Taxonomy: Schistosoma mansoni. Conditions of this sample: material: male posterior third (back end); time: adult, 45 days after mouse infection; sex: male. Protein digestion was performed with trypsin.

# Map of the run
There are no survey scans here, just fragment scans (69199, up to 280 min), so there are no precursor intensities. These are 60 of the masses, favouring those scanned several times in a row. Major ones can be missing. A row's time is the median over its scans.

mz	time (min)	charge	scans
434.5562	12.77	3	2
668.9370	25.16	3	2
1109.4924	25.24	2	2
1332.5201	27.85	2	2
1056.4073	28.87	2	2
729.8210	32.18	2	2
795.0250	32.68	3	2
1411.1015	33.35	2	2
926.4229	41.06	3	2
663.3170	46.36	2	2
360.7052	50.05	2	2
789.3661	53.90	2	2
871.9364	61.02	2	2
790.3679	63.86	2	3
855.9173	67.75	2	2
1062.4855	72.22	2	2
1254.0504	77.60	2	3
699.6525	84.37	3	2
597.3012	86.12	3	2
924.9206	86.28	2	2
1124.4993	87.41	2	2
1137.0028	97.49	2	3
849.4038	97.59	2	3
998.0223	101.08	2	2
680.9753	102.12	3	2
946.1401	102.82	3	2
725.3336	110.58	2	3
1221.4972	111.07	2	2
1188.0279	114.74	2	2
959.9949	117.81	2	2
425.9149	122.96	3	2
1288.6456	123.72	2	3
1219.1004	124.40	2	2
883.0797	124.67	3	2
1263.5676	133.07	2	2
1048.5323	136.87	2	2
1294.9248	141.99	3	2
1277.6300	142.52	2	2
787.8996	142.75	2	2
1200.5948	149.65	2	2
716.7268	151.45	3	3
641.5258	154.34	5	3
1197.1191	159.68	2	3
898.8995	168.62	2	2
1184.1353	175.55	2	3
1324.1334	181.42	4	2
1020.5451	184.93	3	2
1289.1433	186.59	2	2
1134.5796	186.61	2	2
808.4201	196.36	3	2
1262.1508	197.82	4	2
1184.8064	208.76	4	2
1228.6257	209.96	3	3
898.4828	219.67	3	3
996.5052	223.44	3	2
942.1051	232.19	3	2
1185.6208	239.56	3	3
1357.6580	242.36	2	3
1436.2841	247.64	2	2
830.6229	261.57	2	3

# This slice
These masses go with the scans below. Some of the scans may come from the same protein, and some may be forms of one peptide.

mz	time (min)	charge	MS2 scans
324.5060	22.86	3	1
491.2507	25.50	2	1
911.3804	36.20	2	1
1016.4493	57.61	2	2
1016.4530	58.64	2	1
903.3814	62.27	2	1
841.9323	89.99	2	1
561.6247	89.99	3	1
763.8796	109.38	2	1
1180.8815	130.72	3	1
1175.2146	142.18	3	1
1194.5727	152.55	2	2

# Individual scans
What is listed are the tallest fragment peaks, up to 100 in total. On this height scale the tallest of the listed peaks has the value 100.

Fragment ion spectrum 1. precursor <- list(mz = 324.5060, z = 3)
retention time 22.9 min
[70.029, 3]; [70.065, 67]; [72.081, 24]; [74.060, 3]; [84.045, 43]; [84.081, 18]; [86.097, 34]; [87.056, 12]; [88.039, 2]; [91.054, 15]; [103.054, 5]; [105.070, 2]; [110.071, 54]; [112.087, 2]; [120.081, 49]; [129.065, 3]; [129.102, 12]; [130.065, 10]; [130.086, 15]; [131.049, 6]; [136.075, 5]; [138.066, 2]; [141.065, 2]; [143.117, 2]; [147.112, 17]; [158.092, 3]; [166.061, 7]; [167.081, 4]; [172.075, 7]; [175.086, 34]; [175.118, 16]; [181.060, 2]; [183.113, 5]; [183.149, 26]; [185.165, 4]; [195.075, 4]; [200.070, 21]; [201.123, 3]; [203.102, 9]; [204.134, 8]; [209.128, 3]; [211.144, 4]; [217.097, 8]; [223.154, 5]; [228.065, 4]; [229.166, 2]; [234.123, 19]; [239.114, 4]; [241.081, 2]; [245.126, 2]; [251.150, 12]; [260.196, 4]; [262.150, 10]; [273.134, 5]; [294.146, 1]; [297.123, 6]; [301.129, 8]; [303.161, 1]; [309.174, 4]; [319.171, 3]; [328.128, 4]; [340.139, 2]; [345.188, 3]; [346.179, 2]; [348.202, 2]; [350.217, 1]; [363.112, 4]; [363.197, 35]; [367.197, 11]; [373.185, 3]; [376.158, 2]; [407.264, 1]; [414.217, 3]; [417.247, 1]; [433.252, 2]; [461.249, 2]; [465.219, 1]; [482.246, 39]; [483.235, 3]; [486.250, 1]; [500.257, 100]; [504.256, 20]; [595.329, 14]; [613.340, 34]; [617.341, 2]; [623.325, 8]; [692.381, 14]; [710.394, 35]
What it could be:
1. NFPLHTSR - 99%
Ions assigned: imm P 70.065; imm T 74.060; imm L/I 86.097; a1+ 87.056; imm H 110.071; imm R-NH3 112.087; imm F 120.081; y1-NH3+ 158.092; y1+ 175.118; int(PL-CO) 183.149; int(PL) 211.144; int(LH-CO) 223.154; a2+ 234.123; int(HT) 239.114; y2-NH3+ 245.126; int(LH) 251.150; y2+ 262.150; y3-H2O+ 345.188; int(PLH) 348.202; y3+ 363.197; y4-H2O+ 482.246; y4-NH3+ 483.235; y4+ 500.257; y5-H2O+ 595.329; y5+ 613.340; y6-H2O+ 692.381; y6+ 710.394

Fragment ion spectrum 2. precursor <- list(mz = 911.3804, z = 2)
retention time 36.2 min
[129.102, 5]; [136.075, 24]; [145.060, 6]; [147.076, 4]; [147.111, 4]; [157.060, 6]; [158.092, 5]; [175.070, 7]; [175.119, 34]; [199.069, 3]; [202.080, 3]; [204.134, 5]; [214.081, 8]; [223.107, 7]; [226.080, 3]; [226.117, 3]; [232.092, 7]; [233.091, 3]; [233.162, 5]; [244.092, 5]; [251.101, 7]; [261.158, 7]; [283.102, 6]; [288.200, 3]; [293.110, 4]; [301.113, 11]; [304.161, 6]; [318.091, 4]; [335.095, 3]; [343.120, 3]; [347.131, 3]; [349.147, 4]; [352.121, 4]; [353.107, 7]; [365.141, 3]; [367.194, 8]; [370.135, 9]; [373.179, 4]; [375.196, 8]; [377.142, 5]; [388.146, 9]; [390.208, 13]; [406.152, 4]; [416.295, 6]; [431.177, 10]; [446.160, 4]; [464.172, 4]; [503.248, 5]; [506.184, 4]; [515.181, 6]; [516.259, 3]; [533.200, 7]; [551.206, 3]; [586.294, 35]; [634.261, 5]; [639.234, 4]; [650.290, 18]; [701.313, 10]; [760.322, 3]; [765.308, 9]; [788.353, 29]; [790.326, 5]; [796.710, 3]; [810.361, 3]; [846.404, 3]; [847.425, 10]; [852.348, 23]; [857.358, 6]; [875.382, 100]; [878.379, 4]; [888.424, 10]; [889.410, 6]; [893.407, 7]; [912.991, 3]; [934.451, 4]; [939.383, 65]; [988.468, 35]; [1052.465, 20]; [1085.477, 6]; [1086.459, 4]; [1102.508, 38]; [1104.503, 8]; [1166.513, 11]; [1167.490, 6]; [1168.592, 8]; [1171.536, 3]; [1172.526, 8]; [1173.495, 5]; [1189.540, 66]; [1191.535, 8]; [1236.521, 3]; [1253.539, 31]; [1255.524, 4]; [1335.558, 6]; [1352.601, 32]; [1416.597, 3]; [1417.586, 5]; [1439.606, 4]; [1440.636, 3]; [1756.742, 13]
What it could be:
1. SSSGSYSNLSSDM(ox)QAER - 99%
Ions assigned: imm Y 136.075; a2+ 147.076; b2-H2O+ 157.060; y1-NH3+ 158.092; b2+ 175.070; y1+ 175.119; int(SSG-H2O) 214.081; int(SSG) 232.092; b3-H2O+ 244.092; b4-H2O+ 301.113; y2+ 304.161; int(YSN-H2O) 347.131; int(YSN) 365.141; y3+ 375.196; b5-H2O+ 388.146; b5+ 406.152; y4+ 503.248; b6-H2O+ 551.206; y5-CH4SO+ 586.294; y5+ 650.290; y6+ 765.308; y7-CH4SO+ 788.353; y7+ 852.348; y8-CH4SO+ 875.382; y8+ 939.383; y9-CH4SO+ 988.468; y9+ 1052.465; y10-CH4SO+ 1102.508; y10+ 1166.513; y11-CH4SO+ 1189.540; y11-NH3+ 1236.521; y11+ 1253.539; y12-CH4SO+ 1352.601; y12+ 1416.597

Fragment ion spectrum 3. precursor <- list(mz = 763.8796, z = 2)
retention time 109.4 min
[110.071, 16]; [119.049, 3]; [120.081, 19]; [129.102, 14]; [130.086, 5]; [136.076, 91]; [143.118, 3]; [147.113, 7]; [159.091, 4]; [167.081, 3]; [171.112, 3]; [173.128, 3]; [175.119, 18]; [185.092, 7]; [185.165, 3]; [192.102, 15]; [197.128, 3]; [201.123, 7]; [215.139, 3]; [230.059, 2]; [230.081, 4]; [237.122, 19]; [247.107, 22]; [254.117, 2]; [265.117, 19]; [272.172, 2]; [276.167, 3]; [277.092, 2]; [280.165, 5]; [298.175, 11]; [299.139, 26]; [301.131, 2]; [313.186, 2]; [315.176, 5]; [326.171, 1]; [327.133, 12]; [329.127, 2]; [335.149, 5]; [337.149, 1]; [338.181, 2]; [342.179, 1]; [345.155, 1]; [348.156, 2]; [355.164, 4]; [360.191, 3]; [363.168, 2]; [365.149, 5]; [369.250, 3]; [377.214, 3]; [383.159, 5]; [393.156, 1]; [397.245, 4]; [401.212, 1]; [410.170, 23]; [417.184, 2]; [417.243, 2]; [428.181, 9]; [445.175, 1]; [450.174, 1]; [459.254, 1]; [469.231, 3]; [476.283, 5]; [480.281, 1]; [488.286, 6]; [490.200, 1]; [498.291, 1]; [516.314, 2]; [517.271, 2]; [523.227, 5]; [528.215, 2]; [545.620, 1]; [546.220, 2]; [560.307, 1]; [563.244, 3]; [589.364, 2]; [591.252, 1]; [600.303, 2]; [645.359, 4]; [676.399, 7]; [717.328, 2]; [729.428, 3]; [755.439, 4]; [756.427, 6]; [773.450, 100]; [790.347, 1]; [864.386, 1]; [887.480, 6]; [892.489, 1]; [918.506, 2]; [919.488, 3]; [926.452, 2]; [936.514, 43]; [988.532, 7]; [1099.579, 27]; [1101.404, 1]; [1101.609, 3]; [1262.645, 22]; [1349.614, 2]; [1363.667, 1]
What it could be:
1. YTYYYPSIVTTR - 99%
Ions assigned: imm Y 136.076; int(PS-H2O) 167.081; int(SI-CO) 173.128; y1+ 175.119; int(PS) 185.092; int(SI) 201.123; a2+ 237.122; b2-H2O+ 247.107; b2+ 265.117; y2+ 276.167; int(PSI-H2O) 280.165; int(PSI) 298.175; int(YY-CO) 299.139; int(YY) 327.133; int(YPS) 348.156; y3-NH3+ 360.191; y3+ 377.214; int(PSIV) 397.245; b3-H2O+ 410.170; b3+ 428.181; y4-NH3+ 459.254; y4+ 476.283; int(YYY) 490.200; int(PSIVT) 498.291; y5+ 589.364; y6+ 676.399; y7-H2O+ 755.439; y7-NH3+ 756.427; y7+ 773.450; y8-H2O+ 918.506; y8-NH3+ 919.488; y8+ 936.514; y9+ 1099.579; y10+ 1262.645

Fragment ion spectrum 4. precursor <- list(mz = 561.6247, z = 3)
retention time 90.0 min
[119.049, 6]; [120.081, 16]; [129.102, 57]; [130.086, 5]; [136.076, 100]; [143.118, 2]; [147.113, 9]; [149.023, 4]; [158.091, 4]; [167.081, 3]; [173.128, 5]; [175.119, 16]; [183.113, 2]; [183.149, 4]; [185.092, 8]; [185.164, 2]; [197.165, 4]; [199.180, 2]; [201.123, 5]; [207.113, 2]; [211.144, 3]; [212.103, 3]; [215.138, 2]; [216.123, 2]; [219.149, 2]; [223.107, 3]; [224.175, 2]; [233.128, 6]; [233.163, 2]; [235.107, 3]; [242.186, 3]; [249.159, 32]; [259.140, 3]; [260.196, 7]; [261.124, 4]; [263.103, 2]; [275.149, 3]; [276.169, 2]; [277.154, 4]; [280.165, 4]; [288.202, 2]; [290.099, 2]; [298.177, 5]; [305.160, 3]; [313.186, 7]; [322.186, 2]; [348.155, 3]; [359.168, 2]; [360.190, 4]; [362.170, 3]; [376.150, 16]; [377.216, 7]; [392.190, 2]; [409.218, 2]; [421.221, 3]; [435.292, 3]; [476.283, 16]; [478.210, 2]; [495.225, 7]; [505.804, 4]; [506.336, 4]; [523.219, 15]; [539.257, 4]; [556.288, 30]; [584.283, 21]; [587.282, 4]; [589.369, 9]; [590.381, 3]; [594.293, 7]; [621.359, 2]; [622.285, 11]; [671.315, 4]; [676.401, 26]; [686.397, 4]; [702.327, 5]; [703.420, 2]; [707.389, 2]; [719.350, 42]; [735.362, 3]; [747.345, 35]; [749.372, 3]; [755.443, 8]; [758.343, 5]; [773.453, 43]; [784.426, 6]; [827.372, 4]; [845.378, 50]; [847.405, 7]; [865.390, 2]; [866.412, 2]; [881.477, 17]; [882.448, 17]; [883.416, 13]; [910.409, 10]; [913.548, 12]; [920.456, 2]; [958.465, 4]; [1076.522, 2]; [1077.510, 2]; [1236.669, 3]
Against scan 3, this peptide measures about 156.11 Da heavier. Shared peaks include scan 3's y1+, y2+, y3+, y4+, y5+, y6+ and y7+. Shifted by that mass: that scan's b2+ to 421.221 (b3+ here), b3+ to 584.283 (b4+ here).
What it could be:
1. RYTYYYPSIVTTR - 99%
Ions assigned: imm Y 136.076; y1-NH3+ 158.091; y1+ 175.119; y2-NH3+ 259.140; y2+ 276.169; int(PSI-H2O) 280.165; int(PSI) 298.177; int(YPS) 348.155; y3-NH3+ 360.190; y3+ 377.216; b3+ 421.221; y4+ 476.283; b7-H2O++ 495.225; a4+ 556.288; b4+ 584.283; y5+ 589.369; y6+ 676.401; a5+ 719.350; b5+ 747.345; y7-H2O+ 755.443; y7+ 773.453; b6+ 910.409

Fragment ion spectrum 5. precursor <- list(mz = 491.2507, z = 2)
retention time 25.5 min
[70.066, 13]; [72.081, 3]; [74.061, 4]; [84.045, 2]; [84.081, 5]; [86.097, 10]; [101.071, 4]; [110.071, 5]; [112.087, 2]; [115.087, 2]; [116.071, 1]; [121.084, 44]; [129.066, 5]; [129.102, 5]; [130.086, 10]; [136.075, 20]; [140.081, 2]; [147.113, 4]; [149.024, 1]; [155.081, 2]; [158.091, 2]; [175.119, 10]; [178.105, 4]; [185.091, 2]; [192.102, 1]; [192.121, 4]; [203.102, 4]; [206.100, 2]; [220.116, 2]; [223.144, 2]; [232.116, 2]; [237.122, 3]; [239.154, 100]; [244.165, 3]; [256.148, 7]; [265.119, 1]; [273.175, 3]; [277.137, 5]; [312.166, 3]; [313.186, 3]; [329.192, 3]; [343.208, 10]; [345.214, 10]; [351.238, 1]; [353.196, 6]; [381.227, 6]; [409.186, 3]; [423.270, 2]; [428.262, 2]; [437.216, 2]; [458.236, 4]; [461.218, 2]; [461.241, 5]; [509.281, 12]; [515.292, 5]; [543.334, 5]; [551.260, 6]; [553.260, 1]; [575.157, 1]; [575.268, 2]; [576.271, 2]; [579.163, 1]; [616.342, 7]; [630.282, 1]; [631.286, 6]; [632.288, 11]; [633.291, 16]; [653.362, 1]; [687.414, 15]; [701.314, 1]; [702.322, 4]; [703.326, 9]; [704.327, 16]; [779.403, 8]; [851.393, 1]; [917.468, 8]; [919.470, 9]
What it could be:
1. TTYTSVGPR - 90%
Ions assigned: imm P 70.066; imm V 72.081; a1+ 74.061; imm R-NH3 112.087; imm Y 136.075; y1-NH3+ 158.091; y1+ 175.119; b2-H2O+ 185.091; b2+ 203.102; y3-NH3+ 312.166; y3+ 329.192; y4+ 428.262; y5+ 515.292; y6+ 616.342; y7+ 779.403

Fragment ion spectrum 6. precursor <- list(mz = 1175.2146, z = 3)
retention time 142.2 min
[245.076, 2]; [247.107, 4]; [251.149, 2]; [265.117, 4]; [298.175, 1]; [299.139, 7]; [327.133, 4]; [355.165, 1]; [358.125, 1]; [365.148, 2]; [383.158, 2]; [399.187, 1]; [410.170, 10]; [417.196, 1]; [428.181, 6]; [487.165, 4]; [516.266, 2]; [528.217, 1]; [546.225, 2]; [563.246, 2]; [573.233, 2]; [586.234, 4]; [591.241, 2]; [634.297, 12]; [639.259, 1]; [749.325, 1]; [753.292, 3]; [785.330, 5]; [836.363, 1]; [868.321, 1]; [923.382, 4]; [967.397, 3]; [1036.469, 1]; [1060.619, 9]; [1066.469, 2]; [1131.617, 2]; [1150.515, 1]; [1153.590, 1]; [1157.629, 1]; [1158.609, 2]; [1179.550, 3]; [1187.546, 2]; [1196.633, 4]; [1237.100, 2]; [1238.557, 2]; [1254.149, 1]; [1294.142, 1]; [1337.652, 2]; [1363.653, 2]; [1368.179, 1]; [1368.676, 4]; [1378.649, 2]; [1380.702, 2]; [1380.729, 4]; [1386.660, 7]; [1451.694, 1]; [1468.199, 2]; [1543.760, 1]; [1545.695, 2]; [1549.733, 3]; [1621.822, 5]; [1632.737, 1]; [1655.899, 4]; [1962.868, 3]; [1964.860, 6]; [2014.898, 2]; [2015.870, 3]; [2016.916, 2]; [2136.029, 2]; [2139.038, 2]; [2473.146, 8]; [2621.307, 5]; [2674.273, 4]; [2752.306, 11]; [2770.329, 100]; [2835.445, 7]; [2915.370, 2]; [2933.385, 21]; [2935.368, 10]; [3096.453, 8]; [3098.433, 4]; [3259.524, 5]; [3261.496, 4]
Compared with scan 3, this peptide measures about 1996.88 Da heavier. Shared peaks include scan 3's b2+ and b3+. Moved by the same mass: scan 3's y4+ to 2473.146 (y23+ here), y7+ to 2770.329 (y26+ here), y8+ to 2933.385 (y27+ here), y9+ to 3096.453 (y28+ here), y10+ to 3259.524 (y29+ here).
What it could be:
1. YTYYYPSIVTTRPLSSSGSYSNLSSDMQAER - 90%
Ions assigned: b2-H2O+ 247.107; b2+ 265.117; int(PSI) 298.175; int(YY-CO) 299.139; int(YY) 327.133; int(YSN) 365.148; b3-H2O+ 410.170; b3+ 428.181; a4+ 563.246; b4-H2O+ 573.233; b4+ 591.241; y5+ 634.297; y6+ 749.325; y7+ 836.363; y8+ 923.382; y9+ 1036.469; y10+ 1150.515; b21++ 1187.546; y23++ 1237.100; y19+ 2015.870; y23+ 2473.146; y26-H2O+ 2752.306; y26+ 2770.329; y27-H2O+ 2915.370; y27+ 2933.385; y28+ 3096.453; y29+ 3259.524

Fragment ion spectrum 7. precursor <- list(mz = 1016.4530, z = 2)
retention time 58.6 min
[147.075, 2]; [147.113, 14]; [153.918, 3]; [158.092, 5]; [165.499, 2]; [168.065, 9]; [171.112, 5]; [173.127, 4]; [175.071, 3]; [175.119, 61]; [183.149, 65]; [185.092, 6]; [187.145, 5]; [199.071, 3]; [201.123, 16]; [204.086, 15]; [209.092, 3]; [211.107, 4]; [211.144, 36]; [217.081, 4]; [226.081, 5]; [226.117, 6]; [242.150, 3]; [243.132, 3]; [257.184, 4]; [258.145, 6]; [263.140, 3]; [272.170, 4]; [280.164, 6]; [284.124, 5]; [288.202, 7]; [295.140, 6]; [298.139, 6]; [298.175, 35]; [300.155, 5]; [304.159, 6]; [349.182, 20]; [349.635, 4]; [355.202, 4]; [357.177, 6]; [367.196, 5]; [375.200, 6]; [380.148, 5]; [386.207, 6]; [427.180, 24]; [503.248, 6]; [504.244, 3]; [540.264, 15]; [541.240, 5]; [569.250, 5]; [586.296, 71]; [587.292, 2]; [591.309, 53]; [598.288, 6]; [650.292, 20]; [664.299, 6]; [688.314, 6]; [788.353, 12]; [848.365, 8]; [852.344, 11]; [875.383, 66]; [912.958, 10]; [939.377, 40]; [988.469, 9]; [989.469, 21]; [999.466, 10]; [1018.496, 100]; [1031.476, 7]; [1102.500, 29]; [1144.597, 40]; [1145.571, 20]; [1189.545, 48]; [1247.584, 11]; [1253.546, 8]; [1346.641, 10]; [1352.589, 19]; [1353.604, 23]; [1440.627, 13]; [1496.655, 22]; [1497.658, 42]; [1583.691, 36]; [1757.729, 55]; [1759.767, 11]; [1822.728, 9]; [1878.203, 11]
Compared with scan 2, this peptide measures about 210.15 Da heavier. The peaks in common include scan 2's y1+, y2+, y3+, y4+, y5+, y7+, y8+ and y11+.
What it could be:
1. PLSSSGSYSNLSSDM(ox)QAER - 99%
Ions assigned: y1-NH3+ 158.092; y1+ 175.119; a2+ 183.149; b2+ 211.144; b3-H2O+ 280.164; b3+ 298.175; y2+ 304.159; b4-H2O+ 367.196; y3+ 375.200; y4+ 503.248; y5-CH4SO+ 586.296; b7-H2O+ 598.288; y5+ 650.292; y7-CH4SO+ 788.353; b9-H2O+ 848.365; y7+ 852.344; y8-CH4SO+ 875.383; y8+ 939.377; y9-CH4SO+ 988.469; y11-CH4SO+ 1189.545; y11+ 1253.546; y14-CH4SO+ 1496.655; y15-CH4SO+ 1583.691

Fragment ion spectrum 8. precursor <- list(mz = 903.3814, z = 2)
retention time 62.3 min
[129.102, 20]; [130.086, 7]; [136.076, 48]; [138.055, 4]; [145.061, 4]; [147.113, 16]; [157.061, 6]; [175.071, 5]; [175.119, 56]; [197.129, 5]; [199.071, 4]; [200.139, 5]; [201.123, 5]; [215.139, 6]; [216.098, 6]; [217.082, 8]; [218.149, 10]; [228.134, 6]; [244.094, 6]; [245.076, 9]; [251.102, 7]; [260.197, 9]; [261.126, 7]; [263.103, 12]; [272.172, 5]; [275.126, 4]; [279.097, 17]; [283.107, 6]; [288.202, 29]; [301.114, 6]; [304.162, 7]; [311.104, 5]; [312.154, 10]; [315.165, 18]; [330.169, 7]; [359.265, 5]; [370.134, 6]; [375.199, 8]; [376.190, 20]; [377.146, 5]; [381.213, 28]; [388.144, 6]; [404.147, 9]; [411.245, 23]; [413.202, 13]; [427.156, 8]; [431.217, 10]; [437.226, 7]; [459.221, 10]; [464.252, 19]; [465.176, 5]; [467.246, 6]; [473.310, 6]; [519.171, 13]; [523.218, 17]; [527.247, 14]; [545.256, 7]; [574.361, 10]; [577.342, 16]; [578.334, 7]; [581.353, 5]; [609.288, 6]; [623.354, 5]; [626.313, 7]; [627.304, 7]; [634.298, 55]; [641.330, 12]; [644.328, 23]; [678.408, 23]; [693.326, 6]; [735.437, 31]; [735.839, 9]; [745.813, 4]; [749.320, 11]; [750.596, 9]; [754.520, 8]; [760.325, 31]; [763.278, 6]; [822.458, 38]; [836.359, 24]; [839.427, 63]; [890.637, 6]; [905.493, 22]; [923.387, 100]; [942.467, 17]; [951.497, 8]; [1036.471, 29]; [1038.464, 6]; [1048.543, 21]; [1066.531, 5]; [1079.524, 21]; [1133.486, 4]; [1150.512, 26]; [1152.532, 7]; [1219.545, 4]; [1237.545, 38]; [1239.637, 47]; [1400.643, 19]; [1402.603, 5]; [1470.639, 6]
Compared with scan 2, this peptide measures about 16.00 Da lighter. The peaks in common include scan 2's b2+, y1+, y2+ and y3+. Moved by the same mass: that scan's y5+ to 634.298, y6+ to 749.320, y7+ to 836.359, y8+ to 923.387, y9+ to 1036.471.
What it could be:
1. SSSGSYSNLSSDMQAER - 99%
Ions assigned: imm Y 136.076; b2-H2O+ 157.061; b2+ 175.071; y1+ 175.119; b3-H2O+ 244.094; b4-H2O+ 301.114; y2+ 304.162; int(SNL) 315.165; y3+ 375.199; b5-H2O+ 388.144; y5+ 634.298; y6+ 749.320; y7+ 836.359; y8+ 923.387; y9+ 1036.471; y10-NH3+ 1133.486; y10+ 1150.512; y11-H2O+ 1219.545; y11+ 1237.545

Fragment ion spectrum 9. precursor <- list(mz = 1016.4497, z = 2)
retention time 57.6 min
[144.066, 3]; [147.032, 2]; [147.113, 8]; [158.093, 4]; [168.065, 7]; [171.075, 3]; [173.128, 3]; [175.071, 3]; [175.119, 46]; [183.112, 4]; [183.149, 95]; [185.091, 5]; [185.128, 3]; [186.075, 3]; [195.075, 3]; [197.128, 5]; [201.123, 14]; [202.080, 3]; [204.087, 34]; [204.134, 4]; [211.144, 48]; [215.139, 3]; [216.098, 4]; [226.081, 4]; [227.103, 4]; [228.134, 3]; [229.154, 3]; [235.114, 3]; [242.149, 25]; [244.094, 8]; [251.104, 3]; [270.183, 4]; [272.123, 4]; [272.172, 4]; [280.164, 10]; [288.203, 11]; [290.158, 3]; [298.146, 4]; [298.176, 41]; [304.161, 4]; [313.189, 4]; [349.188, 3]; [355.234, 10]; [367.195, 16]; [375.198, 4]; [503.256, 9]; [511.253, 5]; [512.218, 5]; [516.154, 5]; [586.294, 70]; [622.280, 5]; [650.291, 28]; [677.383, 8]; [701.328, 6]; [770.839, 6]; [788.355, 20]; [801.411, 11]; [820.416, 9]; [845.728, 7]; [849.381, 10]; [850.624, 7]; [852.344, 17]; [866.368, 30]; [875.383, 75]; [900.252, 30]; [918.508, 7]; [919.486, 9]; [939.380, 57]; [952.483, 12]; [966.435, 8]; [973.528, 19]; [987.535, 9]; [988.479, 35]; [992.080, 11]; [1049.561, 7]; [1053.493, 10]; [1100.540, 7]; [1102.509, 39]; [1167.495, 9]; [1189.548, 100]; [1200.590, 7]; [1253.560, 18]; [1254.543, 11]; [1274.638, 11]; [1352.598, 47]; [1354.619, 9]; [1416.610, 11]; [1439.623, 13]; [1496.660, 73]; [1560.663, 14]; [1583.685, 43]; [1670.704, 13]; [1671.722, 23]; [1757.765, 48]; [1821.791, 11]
Same precursor as scan 7. Recurring here: scan 7's y1+, y2+, y3+, y4+, y5+, y7+, y8+ and y11+.
What it could be:
1. PLSSSGSYSNLSSDM(ox)QAER - 99%
Ions assigned: y1-NH3+ 158.093; y1+ 175.119; a2+ 183.149; b2+ 211.144; a3+ 270.183; b3-H2O+ 280.164; b3+ 298.176; y2+ 304.161; b4-H2O+ 367.195; y3+ 375.198; y4+ 503.256; b6-H2O+ 511.253; y5-CH4SO+ 586.294; y5+ 650.291; y7-CH4SO+ 788.355; y7+ 852.344; y8-CH4SO+ 875.383; y8+ 939.380; y10-CH4SO+ 1102.509; y11-CH4SO+ 1189.548; y11+ 1253.560; y12+ 1416.610; y14-CH4SO+ 1496.660; y14+ 1560.663; y15-CH4SO+ 1583.685; y17-CH4SO+ 1757.765

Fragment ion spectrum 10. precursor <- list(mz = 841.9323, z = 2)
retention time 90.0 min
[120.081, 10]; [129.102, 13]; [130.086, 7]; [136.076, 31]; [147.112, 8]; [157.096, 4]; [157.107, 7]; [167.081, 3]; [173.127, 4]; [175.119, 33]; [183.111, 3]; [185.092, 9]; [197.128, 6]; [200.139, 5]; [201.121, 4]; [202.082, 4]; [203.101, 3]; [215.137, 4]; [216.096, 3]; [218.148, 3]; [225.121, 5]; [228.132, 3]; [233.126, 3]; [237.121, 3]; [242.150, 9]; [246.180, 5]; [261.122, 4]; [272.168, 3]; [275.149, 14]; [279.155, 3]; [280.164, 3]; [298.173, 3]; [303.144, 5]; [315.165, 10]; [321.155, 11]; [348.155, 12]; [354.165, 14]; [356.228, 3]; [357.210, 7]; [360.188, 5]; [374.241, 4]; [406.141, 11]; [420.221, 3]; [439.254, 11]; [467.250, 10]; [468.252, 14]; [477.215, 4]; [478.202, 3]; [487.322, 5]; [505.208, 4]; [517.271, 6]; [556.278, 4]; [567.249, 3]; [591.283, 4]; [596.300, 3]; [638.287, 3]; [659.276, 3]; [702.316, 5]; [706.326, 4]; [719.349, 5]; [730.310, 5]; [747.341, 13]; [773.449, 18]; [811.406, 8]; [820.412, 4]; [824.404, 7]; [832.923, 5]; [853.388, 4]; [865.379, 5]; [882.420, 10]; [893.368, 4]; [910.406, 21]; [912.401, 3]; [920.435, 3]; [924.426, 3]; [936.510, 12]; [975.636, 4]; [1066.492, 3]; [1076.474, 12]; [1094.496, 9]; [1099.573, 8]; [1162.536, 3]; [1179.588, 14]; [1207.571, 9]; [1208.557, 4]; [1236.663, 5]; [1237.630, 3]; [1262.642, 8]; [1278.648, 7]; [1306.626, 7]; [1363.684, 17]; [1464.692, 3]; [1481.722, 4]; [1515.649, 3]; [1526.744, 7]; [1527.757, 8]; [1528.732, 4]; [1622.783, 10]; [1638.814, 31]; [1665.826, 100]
The same neutral mass as scan 4, at another charge and at about the same time. The peaks in common include that scan's b5+, b6+, y1+ and y7+.
What it could be:
1. RYTYYYPSIVTTR - 99%
Ions assigned: imm Y 136.076; y1-H2O+ 157.107; y1+ 175.119; int(PSI-H2O) 280.164; int(PSI) 298.173; b2-NH3+ 303.144; int(YPS) 348.155; y3-NH3+ 360.188; b4-NH3+ 567.249; a5+ 719.349; b5-NH3+ 730.310; b5+ 747.341; y7+ 773.449; precursor-H2O++ 832.923; b6+ 910.406; y8+ 936.510; a8+ 1066.492; b8-H2O+ 1076.474; b8+ 1094.496; y9+ 1099.573; b9+ 1207.571; y10+ 1262.642; y11+ 1363.684; y12+ 1526.744; y12+ 13C 1527.757

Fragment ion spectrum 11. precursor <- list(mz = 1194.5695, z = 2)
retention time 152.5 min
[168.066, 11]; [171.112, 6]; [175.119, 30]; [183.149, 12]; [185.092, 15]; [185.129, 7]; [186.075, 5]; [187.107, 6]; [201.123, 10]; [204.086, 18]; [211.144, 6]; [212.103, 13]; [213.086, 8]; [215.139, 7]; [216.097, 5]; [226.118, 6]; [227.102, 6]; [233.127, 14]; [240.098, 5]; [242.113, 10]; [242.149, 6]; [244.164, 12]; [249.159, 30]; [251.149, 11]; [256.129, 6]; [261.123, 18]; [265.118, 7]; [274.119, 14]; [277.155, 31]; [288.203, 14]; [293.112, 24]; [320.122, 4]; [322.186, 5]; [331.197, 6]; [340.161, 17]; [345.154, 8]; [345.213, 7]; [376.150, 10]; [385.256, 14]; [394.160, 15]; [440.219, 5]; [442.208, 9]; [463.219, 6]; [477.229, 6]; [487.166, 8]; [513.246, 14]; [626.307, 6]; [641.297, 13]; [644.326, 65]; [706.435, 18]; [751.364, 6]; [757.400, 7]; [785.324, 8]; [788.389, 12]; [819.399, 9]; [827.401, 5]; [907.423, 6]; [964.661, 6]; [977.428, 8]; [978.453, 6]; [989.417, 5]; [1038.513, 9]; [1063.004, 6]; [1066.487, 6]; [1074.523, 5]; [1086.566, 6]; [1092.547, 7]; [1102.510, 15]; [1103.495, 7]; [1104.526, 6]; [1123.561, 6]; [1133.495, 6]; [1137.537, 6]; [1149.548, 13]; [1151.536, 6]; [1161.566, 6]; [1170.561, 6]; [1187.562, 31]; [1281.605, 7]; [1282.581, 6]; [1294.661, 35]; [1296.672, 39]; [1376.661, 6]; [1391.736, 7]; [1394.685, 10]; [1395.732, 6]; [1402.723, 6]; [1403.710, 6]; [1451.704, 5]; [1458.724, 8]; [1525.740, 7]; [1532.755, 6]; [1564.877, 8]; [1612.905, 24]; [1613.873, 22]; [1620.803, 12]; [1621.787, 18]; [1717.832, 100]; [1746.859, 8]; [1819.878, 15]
What it could be:
1. YIYETPYYTTTYSNIEPIR as its M+1 isotope - 50%
Ions assigned: y1+ 175.119; a2+ 249.159; b2+ 277.155; y2+ 288.203; int(YET-H2O) 376.150; y3+ 385.256; int(YET) 394.160; b3+ 440.219; y11+ 1294.661; y13+ 1620.803; y14+ 1717.832

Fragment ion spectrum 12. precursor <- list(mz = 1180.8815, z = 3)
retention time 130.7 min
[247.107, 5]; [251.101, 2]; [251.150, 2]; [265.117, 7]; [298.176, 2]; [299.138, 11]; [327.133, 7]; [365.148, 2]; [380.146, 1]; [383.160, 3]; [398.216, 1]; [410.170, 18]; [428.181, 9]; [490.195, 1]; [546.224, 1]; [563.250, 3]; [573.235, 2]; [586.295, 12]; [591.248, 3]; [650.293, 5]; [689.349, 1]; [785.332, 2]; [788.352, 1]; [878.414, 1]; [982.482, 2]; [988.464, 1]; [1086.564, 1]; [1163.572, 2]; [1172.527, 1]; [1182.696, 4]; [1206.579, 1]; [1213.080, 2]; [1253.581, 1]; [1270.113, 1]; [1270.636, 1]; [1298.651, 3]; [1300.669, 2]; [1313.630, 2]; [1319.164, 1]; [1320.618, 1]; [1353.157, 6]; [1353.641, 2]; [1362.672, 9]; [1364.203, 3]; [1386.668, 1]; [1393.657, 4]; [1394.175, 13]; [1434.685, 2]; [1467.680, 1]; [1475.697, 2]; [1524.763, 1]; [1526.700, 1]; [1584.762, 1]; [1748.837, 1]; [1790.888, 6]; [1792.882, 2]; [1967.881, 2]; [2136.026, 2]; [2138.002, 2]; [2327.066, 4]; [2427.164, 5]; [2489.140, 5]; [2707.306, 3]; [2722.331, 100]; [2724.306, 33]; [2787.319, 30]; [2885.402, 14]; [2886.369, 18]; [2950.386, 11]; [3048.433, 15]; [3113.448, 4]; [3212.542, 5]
What it could be:
1. YTYYYPSIVTTRPLSSSGSYSN(deam)LSSDM(ox)QAER - 45%
Ions assigned: b2-H2O+ 247.107; b2+ 265.117; int(PSI) 298.176; y6++ 383.160; b3-H2O+ 410.170; b3+ 428.181; int(YYY) 490.195; a4+ 563.250; b4-H2O+ 573.235; y5-CH4SO+ 586.295; b4+ 591.248; y5+ 650.293; y7-CH4SO+ 788.352; y26++ 1394.175; y27++ 1475.697; b22+ 2489.140; y26+ 2787.319; y27-CH4SO+ 2886.369; y27+ 2950.386; y28+ 3113.448

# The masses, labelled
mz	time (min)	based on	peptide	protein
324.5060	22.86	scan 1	NFPLHTSR	Uncharacterized protein (A0A3Q0KRF9)
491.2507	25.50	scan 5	TTYTSVGPR	Uncharacterized protein (A0A3Q0KRF9)
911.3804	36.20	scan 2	SSSGSYSNLSSDM(ox)QAER	Uncharacterized protein (A0A3Q0KRF9)
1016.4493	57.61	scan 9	PLSSSGSYSNLSSDM(ox)QAER	Uncharacterized protein (A0A3Q0KRF9)
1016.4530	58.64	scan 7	PLSSSGSYSNLSSDM(ox)QAER	Uncharacterized protein (A0A3Q0KRF9)
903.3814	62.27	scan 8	SSSGSYSNLSSDMQAER	Uncharacterized protein (A0A3Q0KRF9)
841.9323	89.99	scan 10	RYTYYYPSIVTTR	Uncharacterized protein (A0A3Q0KRF9)
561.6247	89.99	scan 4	RYTYYYPSIVTTR	Uncharacterized protein (A0A3Q0KRF9)
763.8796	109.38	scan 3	YTYYYPSIVTTR	Uncharacterized protein (A0A3Q0KRF9)
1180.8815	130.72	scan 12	YTYYYPSIVTTRPLSSSGSYSN(deam)LSSDM(ox)QAER (only a guess)	Uncharacterized protein (A0A3Q0KRF9), if the peptide is right
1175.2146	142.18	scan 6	YTYYYPSIVTTRPLSSSGSYSNLSSDMQAER	Uncharacterized protein (A0A3Q0KRF9)
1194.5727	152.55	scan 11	YIYETPYYTTTYSNIEPIR as its M+1 isotope (uncertain)	Uncharacterized protein (A0A3Q0KRF9), if the peptide is right

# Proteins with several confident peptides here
- Scans 1, 2, 3, 4, 5, 6, 7, 8, 9 and 10: 7 peptides of Uncharacterized protein (A0A3Q0KRF9). These scans cover residues 229-236 and 291-331 of its 408 residues. Scans 11 and 12 may belong here too.